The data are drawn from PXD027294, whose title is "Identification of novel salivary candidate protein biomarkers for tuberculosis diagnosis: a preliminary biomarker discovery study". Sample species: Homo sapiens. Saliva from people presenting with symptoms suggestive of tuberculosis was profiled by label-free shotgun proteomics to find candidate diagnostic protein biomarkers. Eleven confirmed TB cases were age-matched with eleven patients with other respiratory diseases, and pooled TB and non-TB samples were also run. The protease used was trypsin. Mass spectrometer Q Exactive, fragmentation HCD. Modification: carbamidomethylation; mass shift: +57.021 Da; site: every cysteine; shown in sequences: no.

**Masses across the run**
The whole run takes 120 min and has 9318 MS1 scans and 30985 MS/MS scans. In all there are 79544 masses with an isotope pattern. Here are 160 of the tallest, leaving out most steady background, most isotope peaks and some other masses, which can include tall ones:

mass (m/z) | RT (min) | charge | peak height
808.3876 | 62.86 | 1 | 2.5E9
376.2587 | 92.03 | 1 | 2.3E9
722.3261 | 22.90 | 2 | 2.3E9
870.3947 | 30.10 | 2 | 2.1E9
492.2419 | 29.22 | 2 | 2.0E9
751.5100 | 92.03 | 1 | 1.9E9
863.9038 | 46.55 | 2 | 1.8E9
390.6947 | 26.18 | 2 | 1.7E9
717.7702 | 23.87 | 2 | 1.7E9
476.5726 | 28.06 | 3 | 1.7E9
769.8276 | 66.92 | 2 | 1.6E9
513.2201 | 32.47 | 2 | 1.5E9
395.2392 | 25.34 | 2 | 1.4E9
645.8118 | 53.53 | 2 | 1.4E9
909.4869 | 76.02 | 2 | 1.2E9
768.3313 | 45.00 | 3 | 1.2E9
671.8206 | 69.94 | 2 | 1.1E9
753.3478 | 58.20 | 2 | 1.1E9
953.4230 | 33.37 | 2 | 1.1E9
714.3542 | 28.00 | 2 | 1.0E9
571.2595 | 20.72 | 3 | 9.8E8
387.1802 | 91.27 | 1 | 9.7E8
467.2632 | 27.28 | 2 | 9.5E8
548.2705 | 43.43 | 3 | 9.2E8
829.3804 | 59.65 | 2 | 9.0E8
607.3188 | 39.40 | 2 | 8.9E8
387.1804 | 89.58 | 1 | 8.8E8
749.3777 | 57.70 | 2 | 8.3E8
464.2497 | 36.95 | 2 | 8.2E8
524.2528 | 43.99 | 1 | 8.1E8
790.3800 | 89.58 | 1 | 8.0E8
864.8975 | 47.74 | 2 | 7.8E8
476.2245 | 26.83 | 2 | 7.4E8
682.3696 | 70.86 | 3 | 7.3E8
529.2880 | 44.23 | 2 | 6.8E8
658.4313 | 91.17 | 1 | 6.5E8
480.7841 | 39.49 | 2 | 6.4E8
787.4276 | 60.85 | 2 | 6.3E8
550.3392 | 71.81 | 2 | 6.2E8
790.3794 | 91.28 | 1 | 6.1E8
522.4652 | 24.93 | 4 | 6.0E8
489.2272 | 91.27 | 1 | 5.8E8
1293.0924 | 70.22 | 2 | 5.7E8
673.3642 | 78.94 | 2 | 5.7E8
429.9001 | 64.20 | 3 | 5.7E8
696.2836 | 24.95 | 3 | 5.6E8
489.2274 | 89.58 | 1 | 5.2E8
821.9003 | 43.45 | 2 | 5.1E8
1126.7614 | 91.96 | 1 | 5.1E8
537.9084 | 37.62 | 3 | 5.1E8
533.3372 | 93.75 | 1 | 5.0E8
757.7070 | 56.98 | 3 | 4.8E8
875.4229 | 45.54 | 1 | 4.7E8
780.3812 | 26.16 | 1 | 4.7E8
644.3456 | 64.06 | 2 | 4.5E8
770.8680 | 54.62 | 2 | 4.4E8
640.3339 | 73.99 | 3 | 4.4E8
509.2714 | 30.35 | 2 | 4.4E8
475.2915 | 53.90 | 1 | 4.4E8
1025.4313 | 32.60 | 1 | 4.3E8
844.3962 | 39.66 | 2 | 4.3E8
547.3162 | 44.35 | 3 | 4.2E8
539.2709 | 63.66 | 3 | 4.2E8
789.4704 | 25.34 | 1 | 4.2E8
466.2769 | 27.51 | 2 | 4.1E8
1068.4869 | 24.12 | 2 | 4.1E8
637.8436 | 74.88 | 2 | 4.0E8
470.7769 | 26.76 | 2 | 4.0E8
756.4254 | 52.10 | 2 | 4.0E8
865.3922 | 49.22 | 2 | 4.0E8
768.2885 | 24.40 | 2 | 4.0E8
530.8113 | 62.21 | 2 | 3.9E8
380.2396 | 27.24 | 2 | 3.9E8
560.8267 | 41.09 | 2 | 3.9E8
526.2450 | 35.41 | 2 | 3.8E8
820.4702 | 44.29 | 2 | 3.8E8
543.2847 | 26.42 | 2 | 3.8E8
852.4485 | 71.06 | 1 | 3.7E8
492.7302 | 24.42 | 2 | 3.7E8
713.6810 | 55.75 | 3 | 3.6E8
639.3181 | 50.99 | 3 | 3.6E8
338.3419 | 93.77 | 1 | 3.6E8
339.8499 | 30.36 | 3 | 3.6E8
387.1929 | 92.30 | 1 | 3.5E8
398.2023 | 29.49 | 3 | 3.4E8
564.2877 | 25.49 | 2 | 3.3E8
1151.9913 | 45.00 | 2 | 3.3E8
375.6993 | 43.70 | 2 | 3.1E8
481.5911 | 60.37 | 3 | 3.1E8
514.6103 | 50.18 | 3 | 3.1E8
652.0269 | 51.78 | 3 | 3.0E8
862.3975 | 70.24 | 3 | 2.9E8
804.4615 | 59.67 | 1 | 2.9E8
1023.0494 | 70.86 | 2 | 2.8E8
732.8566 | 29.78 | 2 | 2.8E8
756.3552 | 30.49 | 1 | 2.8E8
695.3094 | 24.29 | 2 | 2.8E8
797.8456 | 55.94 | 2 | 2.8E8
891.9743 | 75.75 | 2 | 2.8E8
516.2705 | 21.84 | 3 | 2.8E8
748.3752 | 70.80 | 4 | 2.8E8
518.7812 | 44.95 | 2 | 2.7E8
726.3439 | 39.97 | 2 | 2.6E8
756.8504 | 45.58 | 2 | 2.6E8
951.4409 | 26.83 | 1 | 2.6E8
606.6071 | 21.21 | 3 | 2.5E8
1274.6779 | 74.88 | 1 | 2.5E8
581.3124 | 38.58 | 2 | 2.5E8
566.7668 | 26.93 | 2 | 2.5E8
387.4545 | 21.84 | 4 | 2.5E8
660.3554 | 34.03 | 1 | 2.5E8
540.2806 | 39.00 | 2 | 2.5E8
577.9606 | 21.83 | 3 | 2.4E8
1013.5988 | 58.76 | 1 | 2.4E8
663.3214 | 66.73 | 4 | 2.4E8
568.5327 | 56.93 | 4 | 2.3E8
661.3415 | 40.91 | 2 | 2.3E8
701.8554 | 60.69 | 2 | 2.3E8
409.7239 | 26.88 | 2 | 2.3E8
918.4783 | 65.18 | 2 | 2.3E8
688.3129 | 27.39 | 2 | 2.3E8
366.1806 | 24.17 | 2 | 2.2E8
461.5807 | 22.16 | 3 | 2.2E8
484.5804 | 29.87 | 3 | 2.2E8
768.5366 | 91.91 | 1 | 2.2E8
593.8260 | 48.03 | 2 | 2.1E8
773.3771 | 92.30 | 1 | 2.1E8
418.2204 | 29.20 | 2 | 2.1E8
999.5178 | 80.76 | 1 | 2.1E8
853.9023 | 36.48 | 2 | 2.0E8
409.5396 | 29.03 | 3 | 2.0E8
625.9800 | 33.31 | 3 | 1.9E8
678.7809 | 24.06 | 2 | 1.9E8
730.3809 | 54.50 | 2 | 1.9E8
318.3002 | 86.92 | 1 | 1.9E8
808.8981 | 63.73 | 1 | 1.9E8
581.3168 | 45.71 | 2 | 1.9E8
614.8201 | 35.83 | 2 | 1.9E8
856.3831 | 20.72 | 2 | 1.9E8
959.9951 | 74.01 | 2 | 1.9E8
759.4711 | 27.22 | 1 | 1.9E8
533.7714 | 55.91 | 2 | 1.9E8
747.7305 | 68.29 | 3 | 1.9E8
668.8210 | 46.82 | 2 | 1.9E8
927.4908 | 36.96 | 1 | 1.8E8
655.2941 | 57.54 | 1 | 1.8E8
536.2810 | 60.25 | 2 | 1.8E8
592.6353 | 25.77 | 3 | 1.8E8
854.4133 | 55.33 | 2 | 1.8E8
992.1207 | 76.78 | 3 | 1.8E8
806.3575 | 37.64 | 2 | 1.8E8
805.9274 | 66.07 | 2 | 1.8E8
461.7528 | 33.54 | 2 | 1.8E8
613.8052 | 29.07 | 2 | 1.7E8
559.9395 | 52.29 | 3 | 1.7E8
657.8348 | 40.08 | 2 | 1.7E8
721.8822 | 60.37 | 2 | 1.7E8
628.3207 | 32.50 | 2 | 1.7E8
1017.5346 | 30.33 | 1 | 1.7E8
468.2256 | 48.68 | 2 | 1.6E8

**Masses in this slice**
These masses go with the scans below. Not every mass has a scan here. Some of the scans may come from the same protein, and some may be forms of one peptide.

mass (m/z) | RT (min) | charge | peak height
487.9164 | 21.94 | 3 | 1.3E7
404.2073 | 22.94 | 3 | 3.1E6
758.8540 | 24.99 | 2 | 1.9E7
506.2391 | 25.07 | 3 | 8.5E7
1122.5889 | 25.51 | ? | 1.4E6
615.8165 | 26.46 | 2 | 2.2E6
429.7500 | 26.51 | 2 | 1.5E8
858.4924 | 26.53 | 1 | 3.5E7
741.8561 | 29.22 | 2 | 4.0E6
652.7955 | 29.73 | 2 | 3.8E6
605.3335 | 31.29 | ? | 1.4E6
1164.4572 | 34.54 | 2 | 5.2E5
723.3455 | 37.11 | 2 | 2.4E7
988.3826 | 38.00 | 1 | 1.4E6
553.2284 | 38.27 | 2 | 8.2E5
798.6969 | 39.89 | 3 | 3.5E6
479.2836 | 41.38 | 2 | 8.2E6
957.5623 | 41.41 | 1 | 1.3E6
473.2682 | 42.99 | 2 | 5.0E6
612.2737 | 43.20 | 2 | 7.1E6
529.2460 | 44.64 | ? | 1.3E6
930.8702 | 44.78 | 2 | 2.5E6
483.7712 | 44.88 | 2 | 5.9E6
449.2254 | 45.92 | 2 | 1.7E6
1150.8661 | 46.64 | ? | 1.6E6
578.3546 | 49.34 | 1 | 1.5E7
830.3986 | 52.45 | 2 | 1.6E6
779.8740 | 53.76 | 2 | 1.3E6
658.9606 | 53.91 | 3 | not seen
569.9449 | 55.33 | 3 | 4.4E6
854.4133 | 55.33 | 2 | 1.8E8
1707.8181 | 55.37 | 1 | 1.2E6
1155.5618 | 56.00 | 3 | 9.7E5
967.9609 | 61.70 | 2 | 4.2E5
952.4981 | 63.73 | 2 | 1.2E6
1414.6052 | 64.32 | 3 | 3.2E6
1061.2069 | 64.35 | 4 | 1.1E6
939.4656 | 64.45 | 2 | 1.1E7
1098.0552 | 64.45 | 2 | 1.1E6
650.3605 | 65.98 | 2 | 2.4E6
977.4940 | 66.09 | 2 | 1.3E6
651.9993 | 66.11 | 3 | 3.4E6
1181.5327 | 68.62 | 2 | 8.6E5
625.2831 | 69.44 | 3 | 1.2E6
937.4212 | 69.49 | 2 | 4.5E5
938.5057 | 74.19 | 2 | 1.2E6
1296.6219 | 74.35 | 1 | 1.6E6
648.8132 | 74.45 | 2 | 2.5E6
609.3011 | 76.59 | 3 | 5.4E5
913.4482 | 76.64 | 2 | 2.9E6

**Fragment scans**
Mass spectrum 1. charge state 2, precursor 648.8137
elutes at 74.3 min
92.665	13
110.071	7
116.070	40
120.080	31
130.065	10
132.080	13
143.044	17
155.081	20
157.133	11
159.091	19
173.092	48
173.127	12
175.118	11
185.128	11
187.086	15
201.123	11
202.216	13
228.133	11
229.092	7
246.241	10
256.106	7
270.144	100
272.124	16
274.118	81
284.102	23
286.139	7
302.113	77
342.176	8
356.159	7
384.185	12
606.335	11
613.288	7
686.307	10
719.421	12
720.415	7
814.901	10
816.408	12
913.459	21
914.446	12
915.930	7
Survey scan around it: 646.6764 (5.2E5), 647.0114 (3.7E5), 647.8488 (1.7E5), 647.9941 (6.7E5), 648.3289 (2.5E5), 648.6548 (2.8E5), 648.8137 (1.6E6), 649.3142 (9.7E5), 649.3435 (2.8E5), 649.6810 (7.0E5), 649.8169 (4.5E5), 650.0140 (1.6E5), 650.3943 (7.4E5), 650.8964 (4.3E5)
Call: DWIDGVLNNPGP, probability 99%
From: Azurocidin (AZU1, P20160)
Interpreted peaks: {"270.144": "y3", "274.118": "a2", "302.113": "b2", "173.092": "y2", "116.070": "y1", "284.102": "b2-H2O", "155.081": "y2-H2O", "159.091": "immonium W", "272.124": "internal DGV", "384.185": "y4", "228.133": "internal LN", "686.307": "b6", "342.176": "internal LNN", "286.139": "internal IDG", "229.092": "internal NN"}

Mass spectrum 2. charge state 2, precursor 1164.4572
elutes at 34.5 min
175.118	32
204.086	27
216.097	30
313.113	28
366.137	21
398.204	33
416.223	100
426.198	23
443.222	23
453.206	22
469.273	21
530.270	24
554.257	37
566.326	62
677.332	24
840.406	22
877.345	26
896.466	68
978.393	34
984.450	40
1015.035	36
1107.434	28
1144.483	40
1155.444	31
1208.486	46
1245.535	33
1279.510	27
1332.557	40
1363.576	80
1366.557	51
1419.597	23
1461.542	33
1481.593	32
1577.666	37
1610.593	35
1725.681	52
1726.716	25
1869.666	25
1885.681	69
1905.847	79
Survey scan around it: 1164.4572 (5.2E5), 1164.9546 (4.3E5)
Call: QSNICDEDSATETCYTYDR, probability 99%
From: Immunoglobulin J chain (JCHAIN, P01591)
Interpreted peaks: {"1885.681": "y15", "1366.557": "y11", "1208.486": "y9", "554.257": "y4", "978.393": "y7", "175.118": "y1", "1481.593": "y12", "1155.444": "p-H2O++", "216.097": "b2", "1107.434": "y8", "313.113": "b3-NH3", "1279.510": "y10", "877.345": "y6", "426.198": "b4-NH3", "443.222": "b4", "453.206": "y3"}

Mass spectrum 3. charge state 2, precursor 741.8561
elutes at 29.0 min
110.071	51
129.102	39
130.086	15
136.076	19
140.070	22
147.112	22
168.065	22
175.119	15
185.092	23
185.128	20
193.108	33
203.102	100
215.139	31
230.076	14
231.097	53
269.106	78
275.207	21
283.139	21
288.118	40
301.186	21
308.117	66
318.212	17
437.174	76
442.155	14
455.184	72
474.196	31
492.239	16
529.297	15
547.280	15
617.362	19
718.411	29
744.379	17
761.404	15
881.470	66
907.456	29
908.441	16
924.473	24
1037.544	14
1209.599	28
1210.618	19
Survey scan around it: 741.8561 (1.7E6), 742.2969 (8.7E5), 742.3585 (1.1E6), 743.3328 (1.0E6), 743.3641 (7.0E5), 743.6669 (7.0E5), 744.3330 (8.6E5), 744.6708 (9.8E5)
Call: TEGDGVYTLNDK(carb)K, probability 90%
From: Haptoglobin (HP, P00738) (or a close relative)
Interpreted peaks: {"203.102": "a2", "231.097": "b2", "288.118": "b3", "129.102": "y1-H2O", "907.456": "y7-NH3", "924.473": "y7", "147.112": "y1", "301.186": "y2-NH3", "136.076": "immonium Y", "318.212": "y2", "744.379": "y6-NH3", "492.239": "internal YTLN", "547.280": "y4", "761.404": "y6", "130.086": "y1-NH3", "442.155": "b5-H2O", "230.076": "internal GDG"}

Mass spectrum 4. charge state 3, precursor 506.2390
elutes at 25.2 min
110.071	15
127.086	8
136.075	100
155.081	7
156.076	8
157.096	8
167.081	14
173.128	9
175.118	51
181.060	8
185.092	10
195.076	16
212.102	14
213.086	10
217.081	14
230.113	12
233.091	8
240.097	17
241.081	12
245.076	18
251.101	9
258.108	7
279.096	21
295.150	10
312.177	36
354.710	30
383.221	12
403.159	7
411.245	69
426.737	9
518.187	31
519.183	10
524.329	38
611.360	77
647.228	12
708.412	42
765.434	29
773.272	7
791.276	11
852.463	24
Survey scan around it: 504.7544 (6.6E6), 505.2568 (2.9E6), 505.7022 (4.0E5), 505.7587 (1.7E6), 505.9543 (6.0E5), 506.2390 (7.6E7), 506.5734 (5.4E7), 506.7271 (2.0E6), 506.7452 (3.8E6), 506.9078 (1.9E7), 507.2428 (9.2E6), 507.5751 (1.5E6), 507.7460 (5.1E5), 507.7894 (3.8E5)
Call: QEYDESGPSIVHR, probability 99%
From: Actin, cytoplasmic 2 (ACTG1, P63261) (or a close relative)
Interpreted peaks: {"136.075": "immonium Y", "611.360": "y5", "411.245": "y3", "175.118": "y1", "708.412": "y6", "524.329": "y4", "312.177": "y2", "518.187": "b4-H2O", "354.710": "y6++", "765.434": "y7", "852.463": "y8", "279.096": "internal YD", "245.076": "internal DE", "240.097": "b2-H2O", "110.071": "immonium H", "167.081": "internal PS-H2O", "217.081": "internal ES", "647.228": "b5-H2O", "383.221": "y7++", "241.081": "b2-NH3", "230.113": "a2", "791.276": "b7-H2O", "185.092": "internal PS", "295.150": "y2-NH3", "251.101": "internal YD-CO", "426.737": "y8++", "157.096": "internal PS-CO", "127.086": "internal GP-CO", "403.159": "b3-H2O", "258.108": "b2", "155.081": "internal GP"}

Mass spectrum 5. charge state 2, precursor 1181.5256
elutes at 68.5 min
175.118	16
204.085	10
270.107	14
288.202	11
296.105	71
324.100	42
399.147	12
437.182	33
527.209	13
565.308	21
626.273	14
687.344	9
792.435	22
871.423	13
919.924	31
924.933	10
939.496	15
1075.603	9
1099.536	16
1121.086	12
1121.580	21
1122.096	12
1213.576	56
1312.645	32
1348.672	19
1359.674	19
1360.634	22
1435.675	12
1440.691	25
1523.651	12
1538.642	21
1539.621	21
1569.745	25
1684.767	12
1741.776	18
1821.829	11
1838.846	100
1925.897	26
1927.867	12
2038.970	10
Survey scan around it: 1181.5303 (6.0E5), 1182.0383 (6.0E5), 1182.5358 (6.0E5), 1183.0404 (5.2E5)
Call: CYLSPGDEQVNCFNINYLR, probability 99%
From: Extracellular matrix protein 1 (ECM1, Q16610)
Interpreted peaks: {"1838.846": "y15", "296.105": "a2", "1213.576": "y9", "324.100": "b2", "437.182": "b3", "1312.645": "y10", "919.924": "y15++", "1925.897": "y16", "1569.745": "y12", "1440.691": "y11", "792.435": "y6", "565.308": "y4", "1741.776": "y14", "1099.536": "y8", "175.118": "y1", "939.496": "y7", "626.273": "internal PGDEQV", "270.107": "internal PGD", "527.209": "internal PGDEQ", "1684.767": "y13", "399.147": "internal PGDE", "288.202": "y2", "1821.829": "y15-NH3", "2038.970": "y17"}

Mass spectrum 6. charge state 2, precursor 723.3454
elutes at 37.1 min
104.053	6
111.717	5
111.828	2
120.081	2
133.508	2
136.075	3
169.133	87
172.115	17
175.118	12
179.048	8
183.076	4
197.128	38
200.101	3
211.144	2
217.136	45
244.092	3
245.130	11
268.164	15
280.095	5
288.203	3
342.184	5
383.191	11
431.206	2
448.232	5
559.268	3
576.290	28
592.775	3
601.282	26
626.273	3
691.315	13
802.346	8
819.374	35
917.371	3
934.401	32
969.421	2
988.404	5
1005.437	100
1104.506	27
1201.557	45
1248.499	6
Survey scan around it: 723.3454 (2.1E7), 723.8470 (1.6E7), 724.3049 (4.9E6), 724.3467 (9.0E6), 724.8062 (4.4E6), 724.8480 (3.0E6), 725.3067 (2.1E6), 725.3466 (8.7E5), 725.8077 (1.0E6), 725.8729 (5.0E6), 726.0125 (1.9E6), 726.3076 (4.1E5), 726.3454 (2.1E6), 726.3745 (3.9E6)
Call: MLPVADQDQCIR, probability 99%
From: Haptoglobin (HP, P00738)
Interpreted peaks: {"1005.437": "y8", "169.133": "internal PV-CO", "217.136": "a2", "1201.557": "y10", "197.128": "internal PV", "819.374": "y6", "934.401": "y7", "576.290": "y4", "1104.506": "y9", "601.282": "y10++", "268.164": "internal PVA", "691.315": "y5", "175.118": "y1", "245.130": "b2", "383.191": "internal PVAD", "802.346": "y6-NH3", "104.053": "immonium M", "448.232": "y3", "988.404": "y8-NH3", "342.184": "b3", "626.273": "internal PVADQD", "559.268": "y4-NH3", "288.203": "y2", "592.775": "y10-NH3++", "244.092": "internal DQ", "917.371": "y7-NH3", "431.206": "y3-NH3", "211.144": "internal LP"}

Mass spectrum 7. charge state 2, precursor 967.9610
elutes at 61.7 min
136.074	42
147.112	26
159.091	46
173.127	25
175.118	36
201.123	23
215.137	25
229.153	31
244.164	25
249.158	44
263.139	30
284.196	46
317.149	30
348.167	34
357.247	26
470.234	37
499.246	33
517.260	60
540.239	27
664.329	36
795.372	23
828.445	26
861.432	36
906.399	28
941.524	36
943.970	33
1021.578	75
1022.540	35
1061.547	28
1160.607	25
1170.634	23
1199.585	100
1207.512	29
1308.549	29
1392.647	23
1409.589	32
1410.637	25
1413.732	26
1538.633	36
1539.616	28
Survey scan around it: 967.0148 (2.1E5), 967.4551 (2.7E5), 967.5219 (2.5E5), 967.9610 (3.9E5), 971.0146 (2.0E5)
Call: IGIIETTWDYASDHGEK, probability 99%
From: Ceruloplasmin (CP, P00450)
Interpreted peaks: {"284.196": "b3", "159.091": "immonium W", "136.074": "immonium Y", "470.234": "y4", "1538.633": "y13", "1409.589": "y12", "1308.549": "y11", "1207.512": "y10", "906.399": "y8", "147.112": "y1"}

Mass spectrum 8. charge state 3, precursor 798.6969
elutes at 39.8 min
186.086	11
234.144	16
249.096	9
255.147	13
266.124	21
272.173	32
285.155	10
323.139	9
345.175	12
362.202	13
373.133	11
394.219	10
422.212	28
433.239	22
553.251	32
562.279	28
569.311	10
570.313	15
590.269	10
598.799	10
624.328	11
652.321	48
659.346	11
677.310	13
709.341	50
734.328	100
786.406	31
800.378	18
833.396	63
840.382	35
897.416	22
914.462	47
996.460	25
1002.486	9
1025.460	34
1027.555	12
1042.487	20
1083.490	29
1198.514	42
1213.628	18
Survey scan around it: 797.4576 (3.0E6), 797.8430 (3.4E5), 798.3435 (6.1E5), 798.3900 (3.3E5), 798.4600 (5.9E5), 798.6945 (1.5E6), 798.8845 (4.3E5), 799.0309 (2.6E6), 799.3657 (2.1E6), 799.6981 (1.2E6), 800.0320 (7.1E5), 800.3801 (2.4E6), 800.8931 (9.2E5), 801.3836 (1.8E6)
Call: HQGVMVGMGQK(carb)DSYVGDEAQSK, probability 90%
From: Actin, cytoplasmic 2 (ACTG1, P63261) (or a close relative)
Interpreted peaks: {"734.328": "y7", "833.396": "y8", "709.341": "b7", "652.321": "b6", "1198.514": "y11", "840.382": "b8", "1025.460": "b10", "553.251": "b5", "1083.490": "y10", "562.279": "y5", "422.212": "b4", "996.460": "y9", "433.239": "y4", "266.124": "b2", "234.144": "y2", "362.202": "y3", "677.310": "y6", "345.175": "y3-NH3", "373.133": "internal GDEA", "186.086": "internal QG", "624.328": "a6", "590.269": "b11-NH3++", "285.155": "internal QGV", "394.219": "a4", "249.096": "b2-NH3"}

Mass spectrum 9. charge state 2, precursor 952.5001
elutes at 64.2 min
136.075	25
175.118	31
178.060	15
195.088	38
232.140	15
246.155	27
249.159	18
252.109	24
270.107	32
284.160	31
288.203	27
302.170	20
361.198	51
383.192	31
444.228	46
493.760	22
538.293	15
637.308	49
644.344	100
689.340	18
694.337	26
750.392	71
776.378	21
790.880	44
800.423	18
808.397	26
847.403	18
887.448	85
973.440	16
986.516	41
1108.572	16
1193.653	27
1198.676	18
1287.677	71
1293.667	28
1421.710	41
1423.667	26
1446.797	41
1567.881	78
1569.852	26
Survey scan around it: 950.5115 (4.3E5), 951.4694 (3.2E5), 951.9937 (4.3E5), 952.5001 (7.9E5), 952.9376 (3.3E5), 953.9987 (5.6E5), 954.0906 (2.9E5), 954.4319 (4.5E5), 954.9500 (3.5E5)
Call: QSQNPGVSTVVLGAYDLR, probability 45% or RDALRFFLAPCVEPGR, probability 5%
From: Azurocidin (AZU1, P20160), if the peptide is right
Interpreted peaks (top candidate): {"1446.797": "y14", "175.118": "y1", "288.203": "y2", "1193.653": "y11", "136.075": "immonium Y"}

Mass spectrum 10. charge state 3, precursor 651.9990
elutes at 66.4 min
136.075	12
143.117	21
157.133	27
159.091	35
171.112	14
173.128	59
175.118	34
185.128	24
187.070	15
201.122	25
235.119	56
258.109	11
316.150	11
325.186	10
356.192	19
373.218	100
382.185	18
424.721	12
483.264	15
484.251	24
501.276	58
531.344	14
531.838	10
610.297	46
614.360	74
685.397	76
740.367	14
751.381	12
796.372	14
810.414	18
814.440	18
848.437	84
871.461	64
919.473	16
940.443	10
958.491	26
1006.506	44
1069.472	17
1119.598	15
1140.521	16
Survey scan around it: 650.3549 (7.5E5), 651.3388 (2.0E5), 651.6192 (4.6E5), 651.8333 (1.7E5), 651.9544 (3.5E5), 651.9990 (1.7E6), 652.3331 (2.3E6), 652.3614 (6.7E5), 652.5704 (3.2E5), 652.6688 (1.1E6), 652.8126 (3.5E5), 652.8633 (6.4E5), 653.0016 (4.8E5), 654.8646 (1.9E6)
Call: TVPHFLDWSGEALQPTR, probability 99%
From: BPI fold-containing family B member 2 (BPIFB2, Q8N4F0)
Interpreted peaks: {"373.218": "y3", "685.397": "y6", "614.360": "y5", "871.461": "y8", "173.128": "a2", "501.276": "y4", "235.119": "internal PH", "610.297": "internal PHFLD", "159.091": "immonium W", "175.118": "y1", "157.133": "internal AL-CO", "958.491": "y9", "201.122": "b2", "484.251": "y4-NH3", "185.128": "internal AL", "356.192": "y3-NH3", "382.185": "internal PHF", "814.440": "y7", "810.414": "b7", "187.070": "internal GE", "483.264": "y4-H2O", "796.372": "internal PHFLDW", "258.109": "internal GEA"}

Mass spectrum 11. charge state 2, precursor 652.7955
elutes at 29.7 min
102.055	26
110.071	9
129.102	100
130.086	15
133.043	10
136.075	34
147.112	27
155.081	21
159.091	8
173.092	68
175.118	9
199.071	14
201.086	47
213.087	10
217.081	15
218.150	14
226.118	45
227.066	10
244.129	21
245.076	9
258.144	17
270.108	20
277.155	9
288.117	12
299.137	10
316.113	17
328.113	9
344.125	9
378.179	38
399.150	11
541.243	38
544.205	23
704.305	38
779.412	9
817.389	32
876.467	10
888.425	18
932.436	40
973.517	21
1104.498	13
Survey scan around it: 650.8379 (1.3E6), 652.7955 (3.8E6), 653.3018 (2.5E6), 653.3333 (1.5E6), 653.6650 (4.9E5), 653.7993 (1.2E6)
Call: AEDTALYYCAK, probability 99%
From: Immunoglobulin heavy variable 3-43D (IGHV3-43D, P0DP04) (or a close relative)
Interpreted peaks: {"129.102": "y1-H2O", "173.092": "a2", "201.086": "b2", "378.179": "y3", "541.243": "y4", "704.305": "y5", "136.075": "immonium Y", "817.389": "y6", "147.112": "y1", "102.055": "immonium E", "888.425": "y7", "316.113": "b3", "130.086": "y1-NH3", "217.081": "internal DT", "199.071": "internal DT-H2O", "218.150": "y2", "1104.498": "y9", "288.117": "a3", "399.150": "b4-H2O", "133.043": "immonium C(cam)", "227.066": "internal ED-H2O", "277.155": "internal LY", "245.076": "internal ED"}

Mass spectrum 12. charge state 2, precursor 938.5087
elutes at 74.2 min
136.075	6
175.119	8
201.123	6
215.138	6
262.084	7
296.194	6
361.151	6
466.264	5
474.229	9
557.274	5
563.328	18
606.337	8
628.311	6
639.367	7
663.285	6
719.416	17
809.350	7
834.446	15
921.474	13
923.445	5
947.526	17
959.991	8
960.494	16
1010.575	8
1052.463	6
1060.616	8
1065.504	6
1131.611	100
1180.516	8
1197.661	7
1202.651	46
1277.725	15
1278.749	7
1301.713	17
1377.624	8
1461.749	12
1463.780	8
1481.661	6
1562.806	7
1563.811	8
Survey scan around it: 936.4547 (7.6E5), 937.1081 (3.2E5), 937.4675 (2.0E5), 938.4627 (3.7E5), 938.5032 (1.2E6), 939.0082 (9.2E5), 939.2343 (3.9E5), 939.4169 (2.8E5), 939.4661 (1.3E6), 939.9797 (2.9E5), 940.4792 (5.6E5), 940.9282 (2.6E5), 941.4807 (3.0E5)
Call: VTLTCVAPLSGVDFQLR, probability 90%
From: Alpha-1B-glycoprotein (A1BG, P04217)
Interpreted peaks: {"1131.611": "y10", "1202.651": "y11", "563.328": "y4", "1301.713": "y12", "834.446": "y7", "921.474": "y8", "1461.749": "y13", "175.119": "y1", "1563.811": "y14 isotope", "1562.806": "y14", "262.084": "internal TC", "296.194": "b3-H2O", "201.123": "b2", "361.151": "internal TCV", "215.138": "internal TL", "557.274": "b5-H2O"}

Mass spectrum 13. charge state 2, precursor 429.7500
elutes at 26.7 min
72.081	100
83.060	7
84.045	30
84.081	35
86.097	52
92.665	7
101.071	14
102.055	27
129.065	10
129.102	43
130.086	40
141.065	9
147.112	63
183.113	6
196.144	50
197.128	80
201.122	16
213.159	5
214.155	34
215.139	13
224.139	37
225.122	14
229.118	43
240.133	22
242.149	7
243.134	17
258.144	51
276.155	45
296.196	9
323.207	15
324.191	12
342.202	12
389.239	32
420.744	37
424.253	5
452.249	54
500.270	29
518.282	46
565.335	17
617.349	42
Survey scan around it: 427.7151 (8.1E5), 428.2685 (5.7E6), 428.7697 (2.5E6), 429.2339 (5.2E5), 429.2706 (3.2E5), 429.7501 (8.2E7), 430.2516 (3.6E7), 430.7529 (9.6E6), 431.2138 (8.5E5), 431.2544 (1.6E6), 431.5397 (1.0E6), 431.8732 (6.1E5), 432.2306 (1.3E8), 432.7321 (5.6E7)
Call: QLVEIEK, probability 99%
From: Haptoglobin (HP, P00738) (or a close relative)
Interpreted peaks: {"72.081": "immonium V", "147.112": "y1", "452.249": "b4-H2O", "86.097": "immonium L/I", "258.144": "y2-H2O", "518.282": "y4", "276.155": "y2", "129.102": "y1-H2O", "229.118": "internal VE", "617.349": "y5", "130.086": "y1-NH3", "224.139": "b2-H2O", "420.744": "p-H2O++", "84.081": "immonium K-NH3", "214.155": "a2", "389.239": "y3", "84.045": "immonium E-H2O", "500.270": "y4-H2O", "102.055": "immonium E", "243.134": "internal EI", "565.335": "b5-H2O", "201.122": "internal VE-CO", "323.207": "b3-H2O", "101.071": "a1", "225.122": "b2-NH3", "215.139": "internal EI-CO", "342.202": "internal LVE", "324.191": "b3-NH3", "242.149": "b2", "213.159": "internal LV"}

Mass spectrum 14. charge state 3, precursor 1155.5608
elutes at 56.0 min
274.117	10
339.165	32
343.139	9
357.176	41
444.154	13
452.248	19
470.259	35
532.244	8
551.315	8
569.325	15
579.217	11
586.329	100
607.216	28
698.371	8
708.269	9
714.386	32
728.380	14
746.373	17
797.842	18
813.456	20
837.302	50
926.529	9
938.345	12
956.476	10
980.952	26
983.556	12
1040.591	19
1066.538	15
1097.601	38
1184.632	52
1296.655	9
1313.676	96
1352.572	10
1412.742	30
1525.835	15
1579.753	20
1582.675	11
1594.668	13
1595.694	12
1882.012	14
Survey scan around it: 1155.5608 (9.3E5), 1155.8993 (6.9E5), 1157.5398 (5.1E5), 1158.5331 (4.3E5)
Call: NKCYTAVVPLVYGGETKMVETALTPDACYPD selected as M+2, probability 45%
From: Immunoglobulin J chain (JCHAIN, P01591), if the peptide is right
Interpreted peaks: {"1313.676": "b24++", "837.302": "y7", "607.216": "y5-H2O", "444.154": "internal PDAC", "938.345": "y8", "1582.675": "y14", "1352.572": "y12"}

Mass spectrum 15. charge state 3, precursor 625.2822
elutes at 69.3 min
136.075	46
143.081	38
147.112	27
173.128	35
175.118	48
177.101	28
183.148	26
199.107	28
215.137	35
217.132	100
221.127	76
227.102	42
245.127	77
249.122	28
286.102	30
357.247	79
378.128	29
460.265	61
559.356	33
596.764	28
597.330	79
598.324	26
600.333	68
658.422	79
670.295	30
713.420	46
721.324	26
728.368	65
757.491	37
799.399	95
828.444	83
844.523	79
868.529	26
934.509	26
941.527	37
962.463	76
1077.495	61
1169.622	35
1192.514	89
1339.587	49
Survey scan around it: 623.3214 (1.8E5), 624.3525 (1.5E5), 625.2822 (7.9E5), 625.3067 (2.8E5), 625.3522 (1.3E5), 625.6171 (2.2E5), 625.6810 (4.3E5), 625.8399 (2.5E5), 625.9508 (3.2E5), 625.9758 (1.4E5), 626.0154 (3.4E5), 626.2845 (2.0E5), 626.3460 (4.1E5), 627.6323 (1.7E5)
Call: AASGFTFDDYAMHWVR, probability 99%
From: Immunoglobulin heavy variable 3-43D (IGHV3-43D, P0DP04) (or a close relative)
Interpreted peaks: {"799.399": "y6", "1192.514": "y9", "597.330": "y4", "962.463": "y7", "728.368": "y5", "1077.495": "y8", "460.265": "y3", "1339.587": "y10", "175.118": "y1", "136.075": "immonium Y", "143.081": "b2", "670.295": "y10++", "378.128": "internal FDD", "596.764": "y9++"}

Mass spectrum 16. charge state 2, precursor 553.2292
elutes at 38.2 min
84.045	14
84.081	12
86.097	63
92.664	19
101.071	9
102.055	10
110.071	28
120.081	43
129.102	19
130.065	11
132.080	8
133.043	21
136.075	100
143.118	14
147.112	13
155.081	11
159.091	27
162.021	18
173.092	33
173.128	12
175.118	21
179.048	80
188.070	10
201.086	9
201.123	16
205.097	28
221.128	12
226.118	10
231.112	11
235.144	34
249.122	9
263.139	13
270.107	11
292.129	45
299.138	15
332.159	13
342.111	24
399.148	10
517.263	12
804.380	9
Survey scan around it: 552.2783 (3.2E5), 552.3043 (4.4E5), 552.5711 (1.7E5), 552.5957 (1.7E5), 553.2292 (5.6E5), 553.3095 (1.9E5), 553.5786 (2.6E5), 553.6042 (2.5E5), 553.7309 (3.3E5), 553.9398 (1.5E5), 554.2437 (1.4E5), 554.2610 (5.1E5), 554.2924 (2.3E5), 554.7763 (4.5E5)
Call: AEDTALYYC, probability 25% or AEDTAIYYC, probability 25%
From: Immunoglobulin heavy variable 3-43D (IGHV3-43D, P0DP04) (or a close relative), if the peptide is right
Interpreted peaks (top candidate): {"136.075": "immonium Y", "179.048": "y1", "86.097": "immonium L/I", "173.092": "a2", "342.111": "y2", "133.043": "immonium C(cam)", "84.045": "immonium E-H2O", "102.055": "immonium E", "399.148": "b4-H2O", "201.086": "b2"}

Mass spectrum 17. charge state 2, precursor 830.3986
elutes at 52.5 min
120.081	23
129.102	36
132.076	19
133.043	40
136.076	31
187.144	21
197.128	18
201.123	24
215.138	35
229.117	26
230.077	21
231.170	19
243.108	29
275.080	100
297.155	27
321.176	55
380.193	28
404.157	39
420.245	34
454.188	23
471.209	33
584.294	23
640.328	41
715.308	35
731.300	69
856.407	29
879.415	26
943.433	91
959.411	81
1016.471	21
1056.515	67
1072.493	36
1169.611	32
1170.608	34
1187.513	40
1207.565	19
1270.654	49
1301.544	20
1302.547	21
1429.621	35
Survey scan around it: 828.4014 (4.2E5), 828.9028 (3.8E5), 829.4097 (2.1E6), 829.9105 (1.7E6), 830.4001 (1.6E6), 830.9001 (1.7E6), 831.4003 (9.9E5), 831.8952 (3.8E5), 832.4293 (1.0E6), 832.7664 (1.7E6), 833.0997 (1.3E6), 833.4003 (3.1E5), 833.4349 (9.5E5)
Call: KCDPTEVELDNQIV, probability 99%
From: Immunoglobulin J chain (JCHAIN, P01591)
Interpreted peaks: {"959.411": "b8", "731.300": "b6", "133.043": "immonium C(cam)", "1187.513": "b10", "404.157": "b3", "1072.493": "b9", "715.308": "b12++", "1429.621": "b12", "471.209": "b8-H2O++", "231.170": "y2"}

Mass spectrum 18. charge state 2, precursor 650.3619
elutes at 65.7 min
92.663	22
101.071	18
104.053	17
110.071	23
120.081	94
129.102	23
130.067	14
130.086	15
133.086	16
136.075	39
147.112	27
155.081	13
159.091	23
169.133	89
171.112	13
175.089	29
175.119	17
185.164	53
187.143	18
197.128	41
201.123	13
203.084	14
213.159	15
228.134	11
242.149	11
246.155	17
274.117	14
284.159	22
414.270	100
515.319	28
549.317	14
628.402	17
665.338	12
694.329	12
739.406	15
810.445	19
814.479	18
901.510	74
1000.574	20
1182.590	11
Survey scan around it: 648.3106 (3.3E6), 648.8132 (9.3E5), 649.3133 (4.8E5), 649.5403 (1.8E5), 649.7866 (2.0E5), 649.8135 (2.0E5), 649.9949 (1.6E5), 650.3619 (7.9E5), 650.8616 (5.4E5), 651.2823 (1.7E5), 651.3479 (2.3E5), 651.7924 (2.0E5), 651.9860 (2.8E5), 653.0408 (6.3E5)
Call: MAPVSWITPGLK, probability 99%
From: Alpha-1B-glycoprotein (A1BG, P04217)
Interpreted peaks: {"414.270": "y4", "901.510": "y8", "175.089": "a2", "515.319": "y5", "147.112": "y1", "159.091": "immonium W", "129.102": "y1-H2O", "284.159": "internal PVS", "1000.574": "y9", "814.479": "y7", "628.402": "y6", "104.053": "immonium M", "130.086": "y1-NH3", "203.084": "b2", "549.317": "y10++"}

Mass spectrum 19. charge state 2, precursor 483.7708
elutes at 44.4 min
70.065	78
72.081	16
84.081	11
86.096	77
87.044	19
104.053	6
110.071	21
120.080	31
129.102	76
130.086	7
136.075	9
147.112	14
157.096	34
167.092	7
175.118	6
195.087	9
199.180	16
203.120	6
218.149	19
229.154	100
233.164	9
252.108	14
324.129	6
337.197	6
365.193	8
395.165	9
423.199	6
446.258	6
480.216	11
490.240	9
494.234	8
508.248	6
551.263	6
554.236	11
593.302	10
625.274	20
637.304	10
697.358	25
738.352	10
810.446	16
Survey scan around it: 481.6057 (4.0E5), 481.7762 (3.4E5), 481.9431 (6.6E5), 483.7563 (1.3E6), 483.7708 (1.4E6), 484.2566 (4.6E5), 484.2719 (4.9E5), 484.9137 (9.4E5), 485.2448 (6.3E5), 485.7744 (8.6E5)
Call: (carb)-ILGGHLDAK, probability 90%
From: Haptoglobin (HP, P00738) (or a close relative)
Interpreted peaks: {"86.096": "immonium L/I", "129.102": "a1", "157.096": "b1", "697.358": "y7", "110.071": "immonium H", "218.149": "y2", "810.446": "y8", "252.108": "internal GGH", "147.112": "y1", "84.081": "immonium K-NH3", "365.193": "internal LGGH", "130.086": "y1-NH3", "446.258": "y4", "423.199": "internal GHLD"}

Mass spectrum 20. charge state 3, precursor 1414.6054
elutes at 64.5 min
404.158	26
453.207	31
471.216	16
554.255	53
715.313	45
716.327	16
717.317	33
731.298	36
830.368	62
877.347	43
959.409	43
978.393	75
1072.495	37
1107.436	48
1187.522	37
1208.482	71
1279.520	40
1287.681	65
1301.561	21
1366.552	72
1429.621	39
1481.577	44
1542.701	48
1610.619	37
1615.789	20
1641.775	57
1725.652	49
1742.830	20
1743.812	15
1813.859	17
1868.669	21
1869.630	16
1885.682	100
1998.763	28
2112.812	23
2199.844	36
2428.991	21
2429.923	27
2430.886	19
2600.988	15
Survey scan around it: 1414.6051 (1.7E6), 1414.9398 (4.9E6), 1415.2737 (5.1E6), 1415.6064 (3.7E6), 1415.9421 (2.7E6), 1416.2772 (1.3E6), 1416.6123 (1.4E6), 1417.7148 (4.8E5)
Compared with scan 2, the neutral mass is about 1913.89 Da heavier. Recurring here: that scan's y6, y7, y8, y9, y10, y11, y12 and y15.
Call: KCDPTEVELDNQIVTATQSNICDEDSATETCYTYDR, probability 99%
From: Immunoglobulin J chain (JCHAIN, P01591)
Interpreted peaks: {"1885.682": "y15", "978.393": "y7", "1366.552": "y11", "1208.482": "y9", "830.368": "b7", "1641.775": "b14", "554.255": "y4", "1725.652": "y14", "1107.436": "y8", "1542.701": "b13", "715.313": "b12++", "1481.577": "y12", "877.347": "y6", "959.409": "b8", "1279.520": "y10", "1429.621": "b12", "1187.522": "b10", "1072.495": "b9", "1610.619": "y13", "731.298": "b6", "2199.844": "y18", "717.317": "y5", "453.207": "y3", "1998.763": "y16", "404.158": "b3", "2112.812": "y17", "1301.561": "b11", "1742.830": "b15", "1813.859": "b16", "471.216": "internal LDNQ"}

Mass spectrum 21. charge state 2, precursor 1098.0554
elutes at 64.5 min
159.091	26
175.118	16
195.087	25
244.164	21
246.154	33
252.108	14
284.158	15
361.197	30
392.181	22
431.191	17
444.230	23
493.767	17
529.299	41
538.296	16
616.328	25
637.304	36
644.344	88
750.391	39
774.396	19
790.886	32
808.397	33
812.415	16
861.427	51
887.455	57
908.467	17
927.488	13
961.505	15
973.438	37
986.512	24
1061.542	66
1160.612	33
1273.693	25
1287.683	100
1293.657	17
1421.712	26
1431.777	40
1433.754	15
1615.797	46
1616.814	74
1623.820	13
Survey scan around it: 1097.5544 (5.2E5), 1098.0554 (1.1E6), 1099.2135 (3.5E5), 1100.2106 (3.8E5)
Call: unidentified

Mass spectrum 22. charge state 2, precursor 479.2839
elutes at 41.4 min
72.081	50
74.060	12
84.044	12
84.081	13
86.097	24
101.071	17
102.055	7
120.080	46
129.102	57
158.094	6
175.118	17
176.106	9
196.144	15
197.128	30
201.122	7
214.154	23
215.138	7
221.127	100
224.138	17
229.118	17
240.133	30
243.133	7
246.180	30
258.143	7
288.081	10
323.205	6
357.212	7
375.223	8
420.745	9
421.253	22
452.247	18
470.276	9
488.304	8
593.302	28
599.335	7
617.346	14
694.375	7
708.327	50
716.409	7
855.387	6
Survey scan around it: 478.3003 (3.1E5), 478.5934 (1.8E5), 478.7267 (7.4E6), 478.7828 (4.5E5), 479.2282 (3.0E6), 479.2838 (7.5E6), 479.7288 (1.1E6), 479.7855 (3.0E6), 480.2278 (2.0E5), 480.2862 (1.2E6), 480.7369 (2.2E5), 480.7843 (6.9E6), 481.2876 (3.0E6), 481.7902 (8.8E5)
Against scan 13, this peptide measures about 99.07 Da heavier. Shifted by that mass: scan 13's y1 to 246.180 (y2 here), y2 to 375.223 (y3 here), y3 to 488.304 (y4 here), y4 to 617.346 (y5 here), y5 to 716.409 (y6 here).
Call: QLVEIEKV, probability 99%
From: Haptoglobin (HP, P00738) (or a close relative)
Interpreted peaks: {"72.081": "immonium V", "246.180": "y2", "86.097": "immonium L/I", "214.154": "a2", "452.247": "b4-H2O", "101.071": "a1", "224.138": "b2-H2O", "617.346": "y5", "84.081": "immonium K-NH3", "84.044": "immonium E-H2O", "470.276": "p-H2O++", "420.745": "b7++", "375.223": "y3", "488.304": "y4", "694.375": "b6-H2O", "716.409": "y6", "102.055": "immonium E", "357.212": "y3-H2O", "599.335": "y5-H2O", "323.205": "b3-H2O"}

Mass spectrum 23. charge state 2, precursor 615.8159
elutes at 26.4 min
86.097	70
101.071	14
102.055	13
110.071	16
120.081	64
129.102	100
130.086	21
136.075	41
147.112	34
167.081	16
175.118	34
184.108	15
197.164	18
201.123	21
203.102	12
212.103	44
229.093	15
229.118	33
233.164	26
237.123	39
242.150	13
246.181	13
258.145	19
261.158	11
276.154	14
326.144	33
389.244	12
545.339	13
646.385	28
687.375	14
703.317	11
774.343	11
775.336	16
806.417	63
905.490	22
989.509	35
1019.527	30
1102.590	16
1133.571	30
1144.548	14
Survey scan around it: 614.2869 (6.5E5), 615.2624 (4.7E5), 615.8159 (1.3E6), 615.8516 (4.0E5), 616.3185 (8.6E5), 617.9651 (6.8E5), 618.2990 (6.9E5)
Call: PNNVCTGVLTR, probability 99%
From: Azurocidin (AZU1, P20160)
Interpreted peaks: {"86.097": "immonium L/I", "806.417": "y7", "212.103": "b2", "175.118": "y1", "326.144": "b3", "1133.571": "y10", "1019.527": "y9", "646.385": "y6", "905.490": "y8", "258.145": "internal TGV", "184.108": "a2", "545.339": "y5"}

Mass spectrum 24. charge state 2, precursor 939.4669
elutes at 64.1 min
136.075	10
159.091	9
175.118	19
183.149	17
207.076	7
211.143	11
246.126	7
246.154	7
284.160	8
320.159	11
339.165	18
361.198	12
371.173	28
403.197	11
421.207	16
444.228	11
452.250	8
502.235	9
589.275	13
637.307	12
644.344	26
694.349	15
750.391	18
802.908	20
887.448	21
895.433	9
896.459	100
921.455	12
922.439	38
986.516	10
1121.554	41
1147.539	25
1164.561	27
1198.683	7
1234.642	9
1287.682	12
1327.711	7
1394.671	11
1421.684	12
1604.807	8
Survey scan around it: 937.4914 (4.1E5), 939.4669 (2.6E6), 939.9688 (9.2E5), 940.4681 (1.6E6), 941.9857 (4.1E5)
Call: (carb)-VMPICLPSKDYAEVGR, probability 40%
From: Haptoglobin (HP, P00738), if the peptide is right
Interpreted peaks: {"1121.554": "y10", "371.173": "b3", "802.908": "y14++", "175.118": "y1", "694.349": "y6", "1394.671": "y12", "136.075": "immonium Y", "1234.642": "y11", "1604.807": "y14", "246.126": "a2"}

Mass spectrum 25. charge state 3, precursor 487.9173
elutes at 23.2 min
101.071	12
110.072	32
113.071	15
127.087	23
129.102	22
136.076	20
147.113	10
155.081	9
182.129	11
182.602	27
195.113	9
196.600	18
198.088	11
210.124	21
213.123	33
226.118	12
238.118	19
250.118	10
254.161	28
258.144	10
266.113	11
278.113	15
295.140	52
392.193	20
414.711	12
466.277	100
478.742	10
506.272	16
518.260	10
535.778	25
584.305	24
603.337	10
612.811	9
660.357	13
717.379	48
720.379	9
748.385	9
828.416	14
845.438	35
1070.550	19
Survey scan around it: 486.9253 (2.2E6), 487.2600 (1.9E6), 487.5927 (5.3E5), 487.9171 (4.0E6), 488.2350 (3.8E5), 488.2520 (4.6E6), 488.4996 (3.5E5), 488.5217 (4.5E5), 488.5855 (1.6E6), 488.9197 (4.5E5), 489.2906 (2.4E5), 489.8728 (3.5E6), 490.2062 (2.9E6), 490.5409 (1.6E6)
Call: unidentified

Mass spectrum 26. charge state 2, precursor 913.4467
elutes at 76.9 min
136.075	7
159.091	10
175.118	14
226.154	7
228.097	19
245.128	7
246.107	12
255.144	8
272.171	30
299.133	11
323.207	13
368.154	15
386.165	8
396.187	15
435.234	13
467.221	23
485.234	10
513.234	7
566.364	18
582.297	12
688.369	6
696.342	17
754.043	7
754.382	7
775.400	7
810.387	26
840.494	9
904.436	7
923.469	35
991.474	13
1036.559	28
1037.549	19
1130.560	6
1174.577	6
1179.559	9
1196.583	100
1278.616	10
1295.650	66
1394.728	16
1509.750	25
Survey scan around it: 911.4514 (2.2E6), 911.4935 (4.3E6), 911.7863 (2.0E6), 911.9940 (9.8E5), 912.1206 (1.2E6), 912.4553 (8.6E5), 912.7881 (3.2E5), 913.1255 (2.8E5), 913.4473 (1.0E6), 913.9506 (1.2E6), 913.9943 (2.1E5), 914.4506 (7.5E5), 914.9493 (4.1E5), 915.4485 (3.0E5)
Call: SGTAS(fo)VVCLLNNFYPR, probability 85%
From: Immunoglobulin kappa light chain (P0DOX7) (or a close relative)
Interpreted peaks: {"1196.583": "y9", "1295.650": "y10", "923.469": "y7", "272.171": "y2", "1036.559": "y8", "810.387": "y6", "1509.750": "y12", "228.097": "b3-H2O", "696.342": "y5", "1394.728": "y11", "175.118": "y1", "435.234": "y3", "246.107": "b3", "582.297": "y4", "299.133": "b4-H2O", "1278.616": "y10-NH3", "1179.559": "y9-NH3", "255.144": "y2-NH3", "904.436": "p-H2O++", "136.075": "immonium Y", "513.234": "b6-H2O", "1130.560": "b11"}

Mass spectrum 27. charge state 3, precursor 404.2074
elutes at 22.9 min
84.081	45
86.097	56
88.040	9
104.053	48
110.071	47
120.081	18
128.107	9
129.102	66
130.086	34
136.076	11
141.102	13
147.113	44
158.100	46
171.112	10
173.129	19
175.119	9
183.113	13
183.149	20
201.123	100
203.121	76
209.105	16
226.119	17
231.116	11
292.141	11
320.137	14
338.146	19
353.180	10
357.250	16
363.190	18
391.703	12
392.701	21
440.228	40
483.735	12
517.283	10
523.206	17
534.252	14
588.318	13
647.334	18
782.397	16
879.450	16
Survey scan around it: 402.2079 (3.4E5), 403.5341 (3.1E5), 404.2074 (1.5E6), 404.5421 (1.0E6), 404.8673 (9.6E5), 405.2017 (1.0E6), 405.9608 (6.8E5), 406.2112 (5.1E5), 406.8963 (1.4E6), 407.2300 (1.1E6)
Call: MVTPGHACPIK, probability 99%
From: Fructose-bisphosphate aldolase C (ALDOC, P09972)
Interpreted peaks: {"201.123": "internal VT", "203.121": "a2", "129.102": "y1-H2O", "86.097": "immonium L/I", "104.053": "immonium M", "110.071": "immonium H", "84.081": "immonium K-NH3", "147.113": "y1", "440.228": "y8++", "130.086": "y1-NH3", "173.129": "internal VT-CO", "363.190": "y6++", "523.206": "internal PGHAC", "782.397": "y7", "879.450": "y8", "209.105": "internal HA", "357.250": "y3", "588.318": "y5", "183.113": "internal VT-H2O", "391.703": "y7++", "231.116": "b2", "292.141": "internal PGH", "517.283": "y4"}

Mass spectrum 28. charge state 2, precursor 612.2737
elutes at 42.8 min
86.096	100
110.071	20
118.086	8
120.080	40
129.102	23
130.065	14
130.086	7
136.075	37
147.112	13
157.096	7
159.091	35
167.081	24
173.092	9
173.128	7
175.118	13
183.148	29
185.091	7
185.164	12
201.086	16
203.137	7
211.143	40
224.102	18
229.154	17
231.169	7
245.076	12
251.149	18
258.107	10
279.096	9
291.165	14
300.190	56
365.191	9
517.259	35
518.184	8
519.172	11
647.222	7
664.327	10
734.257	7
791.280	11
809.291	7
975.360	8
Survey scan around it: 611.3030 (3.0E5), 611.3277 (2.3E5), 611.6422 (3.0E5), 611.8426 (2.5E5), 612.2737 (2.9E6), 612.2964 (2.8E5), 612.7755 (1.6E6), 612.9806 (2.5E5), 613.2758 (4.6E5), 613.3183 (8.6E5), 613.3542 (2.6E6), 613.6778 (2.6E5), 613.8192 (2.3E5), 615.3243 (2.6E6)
Compared with scan 4, this peptide measures about 293.16 Da lighter. The peaks in common include that scan's b2. Moved by the same mass: that scan's y3 to 118.086 (y1 here), y4 to 231.169 (y2 here).
Call: QEYDESGPSIV, probability 80%
From: Actin, cytoplasmic 2 (ACTG1, P63261) (or a close relative), if the peptide is right
Interpreted peaks: {"86.096": "immonium L/I", "300.190": "y3-H2O", "136.075": "immonium Y", "519.172": "b4-NH3", "791.280": "b7-H2O", "258.107": "b2", "118.086": "y1", "518.184": "b4-H2O", "975.360": "b9-H2O", "809.291": "b7", "231.169": "y2", "647.222": "b5-H2O", "734.257": "b6-H2O"}

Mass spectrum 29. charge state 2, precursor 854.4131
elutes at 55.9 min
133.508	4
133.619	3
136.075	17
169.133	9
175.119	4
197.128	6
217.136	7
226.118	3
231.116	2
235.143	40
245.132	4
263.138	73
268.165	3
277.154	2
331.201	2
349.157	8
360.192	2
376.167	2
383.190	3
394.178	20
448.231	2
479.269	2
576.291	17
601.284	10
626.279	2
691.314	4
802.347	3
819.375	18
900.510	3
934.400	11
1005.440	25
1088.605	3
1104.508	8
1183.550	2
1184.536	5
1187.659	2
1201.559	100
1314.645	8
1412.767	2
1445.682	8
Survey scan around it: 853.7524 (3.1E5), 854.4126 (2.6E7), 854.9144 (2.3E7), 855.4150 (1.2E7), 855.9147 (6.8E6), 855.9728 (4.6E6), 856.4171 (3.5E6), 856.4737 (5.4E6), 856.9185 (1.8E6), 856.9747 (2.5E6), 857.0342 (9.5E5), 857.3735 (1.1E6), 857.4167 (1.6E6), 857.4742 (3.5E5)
Relative to scan 6, this peptide measures about 262.14 Da heavier. Recurring here: scan 6's y4, y5, y6, y7, y8, y9, y10 and y10++.
Call: YVMLPVADQDQCIR, probability 99%
From: Haptoglobin (HP, P00738)
Interpreted peaks: {"1201.559": "y10", "263.138": "b2", "235.143": "a2", "1005.440": "y8", "394.178": "b3", "819.375": "y6", "576.291": "y4", "136.075": "immonium Y", "934.400": "y7", "601.284": "y10++", "169.133": "internal PV-CO", "1104.508": "y9", "1445.682": "y12", "1314.645": "y11", "217.136": "internal ML-CO", "197.128": "internal PV", "1184.536": "y10-NH3", "175.119": "y1", "691.314": "y5", "245.132": "internal ML", "268.165": "internal PVA", "383.190": "internal PVAD", "802.347": "y6-NH3", "1183.550": "y10-H2O", "626.279": "internal PVADQD", "231.116": "internal VM", "448.231": "y3", "376.167": "b3-H2O"}

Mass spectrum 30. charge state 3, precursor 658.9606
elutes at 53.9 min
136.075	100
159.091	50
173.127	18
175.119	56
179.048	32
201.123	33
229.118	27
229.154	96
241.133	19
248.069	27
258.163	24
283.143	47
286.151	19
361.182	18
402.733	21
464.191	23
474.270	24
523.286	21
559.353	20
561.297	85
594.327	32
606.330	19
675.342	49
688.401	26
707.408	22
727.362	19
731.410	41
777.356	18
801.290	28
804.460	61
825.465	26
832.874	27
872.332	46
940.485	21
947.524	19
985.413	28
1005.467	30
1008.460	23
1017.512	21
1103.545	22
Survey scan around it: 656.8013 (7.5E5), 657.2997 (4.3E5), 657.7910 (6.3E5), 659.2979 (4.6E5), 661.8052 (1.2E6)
Call: YFS(fo)TTEDYDHEITGLR, probability 15% or YFSTT(fo)EDYDHEITGLR, probability 10% or YFST(fo)TEDYDHEITGLR, probability 10%
From: Pancreatic adenocarcinoma up-regulated factor (ZG16B, Q96DA0), if the peptide is right
Interpreted peaks (top candidate): {"136.075": "immonium Y", "175.119": "y1", "283.143": "a2", "872.332": "b7", "832.874": "y14++", "688.401": "y6", "825.465": "y7", "1103.545": "y9", "940.485": "y8", "559.353": "y5"}

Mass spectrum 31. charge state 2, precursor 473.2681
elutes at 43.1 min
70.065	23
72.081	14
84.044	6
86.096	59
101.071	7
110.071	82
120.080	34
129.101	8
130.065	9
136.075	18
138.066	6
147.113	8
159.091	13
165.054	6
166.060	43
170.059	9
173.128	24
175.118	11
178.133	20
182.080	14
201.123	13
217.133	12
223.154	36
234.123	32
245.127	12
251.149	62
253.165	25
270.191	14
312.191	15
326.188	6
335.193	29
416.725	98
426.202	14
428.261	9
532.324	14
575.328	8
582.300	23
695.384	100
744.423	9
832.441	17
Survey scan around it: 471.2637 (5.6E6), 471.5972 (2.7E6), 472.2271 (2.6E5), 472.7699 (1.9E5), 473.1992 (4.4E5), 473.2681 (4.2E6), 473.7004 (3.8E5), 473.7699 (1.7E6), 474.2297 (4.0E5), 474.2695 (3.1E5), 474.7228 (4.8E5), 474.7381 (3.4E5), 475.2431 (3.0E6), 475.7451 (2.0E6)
Call: LHFKLCK, probability 70%
From: Ligand of Numb protein X 2 (LNX2, Q8N448), if the peptide is right
Interpreted peaks: {"695.384": "y5", "416.725": "y6++", "110.071": "immonium H", "251.149": "b2", "86.096": "immonium L/I", "223.154": "a2", "120.080": "immonium F", "832.441": "y6", "129.101": "y1-H2O", "147.113": "y1"}

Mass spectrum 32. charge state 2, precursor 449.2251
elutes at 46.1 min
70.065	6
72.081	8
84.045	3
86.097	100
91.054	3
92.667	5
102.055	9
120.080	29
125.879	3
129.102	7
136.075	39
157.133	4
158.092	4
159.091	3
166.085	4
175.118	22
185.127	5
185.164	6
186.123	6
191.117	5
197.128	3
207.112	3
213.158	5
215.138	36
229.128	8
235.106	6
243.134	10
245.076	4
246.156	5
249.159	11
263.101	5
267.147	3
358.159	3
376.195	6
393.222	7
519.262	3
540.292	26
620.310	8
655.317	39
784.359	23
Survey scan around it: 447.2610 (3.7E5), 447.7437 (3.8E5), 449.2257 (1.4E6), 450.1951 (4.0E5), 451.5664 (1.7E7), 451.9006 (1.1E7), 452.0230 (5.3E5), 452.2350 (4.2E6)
Call: LEDFFAR, probability 99%
From: Glucose-6-phosphate 1-dehydrogenase (G6PD, P11413) (or a close relative)
Interpreted peaks: {"86.097": "immonium L/I", "655.317": "y5", "215.138": "a2", "120.080": "immonium F", "540.292": "y4", "784.359": "y6", "175.118": "y1", "243.134": "b2", "102.055": "immonium E", "229.128": "y2-NH3", "393.222": "y3", "376.195": "y3-NH3", "235.106": "internal DF-CO", "263.101": "internal DF", "246.156": "y2", "245.076": "internal ED", "158.092": "y1-NH3", "358.159": "b3", "84.045": "immonium E-H2O"}

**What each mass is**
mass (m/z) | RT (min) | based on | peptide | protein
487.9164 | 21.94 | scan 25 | unknown | -
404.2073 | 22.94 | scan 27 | MVTPGHACPIK | ALDOC
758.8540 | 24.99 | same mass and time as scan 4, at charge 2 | QEYDESGPSIVHR | ACTG1 (or a close relative)
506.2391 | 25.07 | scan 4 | QEYDESGPSIVHR | ACTG1 (or a close relative)
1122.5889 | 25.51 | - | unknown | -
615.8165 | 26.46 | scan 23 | PNNVCTGVLTR | AZU1
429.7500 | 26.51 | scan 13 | QLVEIEK | HP (or a close relative)
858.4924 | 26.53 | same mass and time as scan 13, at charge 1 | QLVEIEK | HP (or a close relative)
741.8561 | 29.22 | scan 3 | TEGDGVYTLNDK(carb)K | HP (or a close relative)
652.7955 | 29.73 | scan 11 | AEDTALYYCAK | IGHV3-43D (or a close relative)
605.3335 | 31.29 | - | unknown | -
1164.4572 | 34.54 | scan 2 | QSNICDEDSATETCYTYDR | JCHAIN
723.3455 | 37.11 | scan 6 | MLPVADQDQCIR | HP
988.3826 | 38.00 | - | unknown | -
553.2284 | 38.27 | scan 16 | AEDTALYYC (only a guess) | IGHV3-43D (or a close relative), if the peptide is right
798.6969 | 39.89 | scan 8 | HQGVMVGMGQK(carb)DSYVGDEAQSK | ACTG1 (or a close relative)
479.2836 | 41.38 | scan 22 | QLVEIEKV | HP (or a close relative)
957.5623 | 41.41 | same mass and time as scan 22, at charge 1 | QLVEIEKV | HP (or a close relative)
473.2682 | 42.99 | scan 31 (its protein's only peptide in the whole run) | LHFKLCK (uncertain) | LNX2, if the peptide is right (rests on one peptide)
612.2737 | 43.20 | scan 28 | QEYDESGPSIV (uncertain) | ACTG1 (or a close relative), if the peptide is right
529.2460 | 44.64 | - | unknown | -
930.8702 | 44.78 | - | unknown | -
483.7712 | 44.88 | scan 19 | (carb)-ILGGHLDAK | HP (or a close relative)
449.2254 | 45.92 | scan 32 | LEDFFAR | G6PD (or a close relative)
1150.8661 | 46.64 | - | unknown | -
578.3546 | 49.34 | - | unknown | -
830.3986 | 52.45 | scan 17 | KCDPTEVELDNQIV | JCHAIN
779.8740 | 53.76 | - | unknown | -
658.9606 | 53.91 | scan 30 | YFS(fo)TTEDYDHEITGLR (only a guess) | ZG16B, if the peptide is right
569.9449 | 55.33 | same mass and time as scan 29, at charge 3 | YVMLPVADQDQCIR | HP
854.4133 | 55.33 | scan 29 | YVMLPVADQDQCIR | HP
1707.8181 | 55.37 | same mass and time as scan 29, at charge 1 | YVMLPVADQDQCIR | HP
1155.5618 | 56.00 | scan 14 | NKCYTAVVPLVYGGETKMVETALTPDACYPD selected as M+2 (only a guess) | JCHAIN, if the peptide is right
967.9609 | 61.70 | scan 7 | IGIIETTWDYASDHGEK | CP
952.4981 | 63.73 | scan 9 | QSQNPGVSTVVLGAYDLR (only a guess) | AZU1, if the peptide is right
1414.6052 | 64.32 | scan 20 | KCDPTEVELDNQIVTATQSNICDEDSATETCYTYDR | JCHAIN
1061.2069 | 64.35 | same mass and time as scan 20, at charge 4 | KCDPTEVELDNQIVTATQSNICDEDSATETCYTYDR | JCHAIN
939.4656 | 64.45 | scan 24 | (carb)-VMPICLPSKDYAEVGR (only a guess) | HP, if the peptide is right
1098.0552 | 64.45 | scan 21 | unknown | -
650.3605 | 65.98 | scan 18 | MAPVSWITPGLK | A1BG
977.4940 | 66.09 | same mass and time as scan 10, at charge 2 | TVPHFLDWSGEALQPTR | BPIFB2
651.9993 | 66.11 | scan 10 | TVPHFLDWSGEALQPTR | BPIFB2
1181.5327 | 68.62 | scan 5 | CYLSPGDEQVNCFNINYLR | ECM1
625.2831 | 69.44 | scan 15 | AASGFTFDDYAMHWVR | IGHV3-43D (or a close relative)
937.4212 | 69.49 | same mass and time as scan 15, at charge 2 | AASGFTFDDYAMHWVR | IGHV3-43D (or a close relative)
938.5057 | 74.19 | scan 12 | VTLTCVAPLSGVDFQLR | A1BG
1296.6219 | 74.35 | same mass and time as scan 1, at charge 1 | DWIDGVLNNPGP | AZU1
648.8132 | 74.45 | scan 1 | DWIDGVLNNPGP | AZU1
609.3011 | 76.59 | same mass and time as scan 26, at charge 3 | SGTAS(fo)VVCLLNNFYPR | Immunoglobulin kappa light chain (P0DOX7) (or a close relative)
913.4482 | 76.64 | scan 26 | SGTAS(fo)VVCLLNNFYPR | Immunoglobulin kappa light chain (P0DOX7) (or a close relative)

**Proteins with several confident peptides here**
- Scans 1 and 23: 2 peptides of Azurocidin (AZU1, P20160). These scans cover residues 182-192 and 237-248 of its 251 residues. Scan 9 may belong here too.
- Scans 2, 17 and 20: 3 peptides of Immunoglobulin J chain (JCHAIN, P01591). These scans cover residues 93-128 of its 159 residues. Scan 14 may belong here too.
- Scans 3, 6, 13, 19, 22 and 29: 6 peptides of Haptoglobin (HP, P00738). These scans cover residues 60-72, 162-170, 229-236 and 298-311 of its 406 residues. 4 of the peptides could also come from a close relative. Scan 24 may belong here too.
- Scans 4 and 8: 2 peptides of Actin, cytoplasmic 2 (ACTG1, P63261). These scans cover residues 40-61 and 360-372 of its 375 residues. Each could also come from a close relative. Scan 28 may belong here too.
- Scans 11 and 15: 2 peptides of Immunoglobulin heavy variable 3-43D (IGHV3-43D, P0DP04). These scans cover residues 42-57 and 107-117 of its 118 residues. Each could also come from a close relative. Scan 16 may belong here too.
- Scans 12 and 18: 2 peptides of Alpha-1B-glycoprotein (A1BG, P04217). These scans cover residues 123-134 and 228-244 of its 495 residues.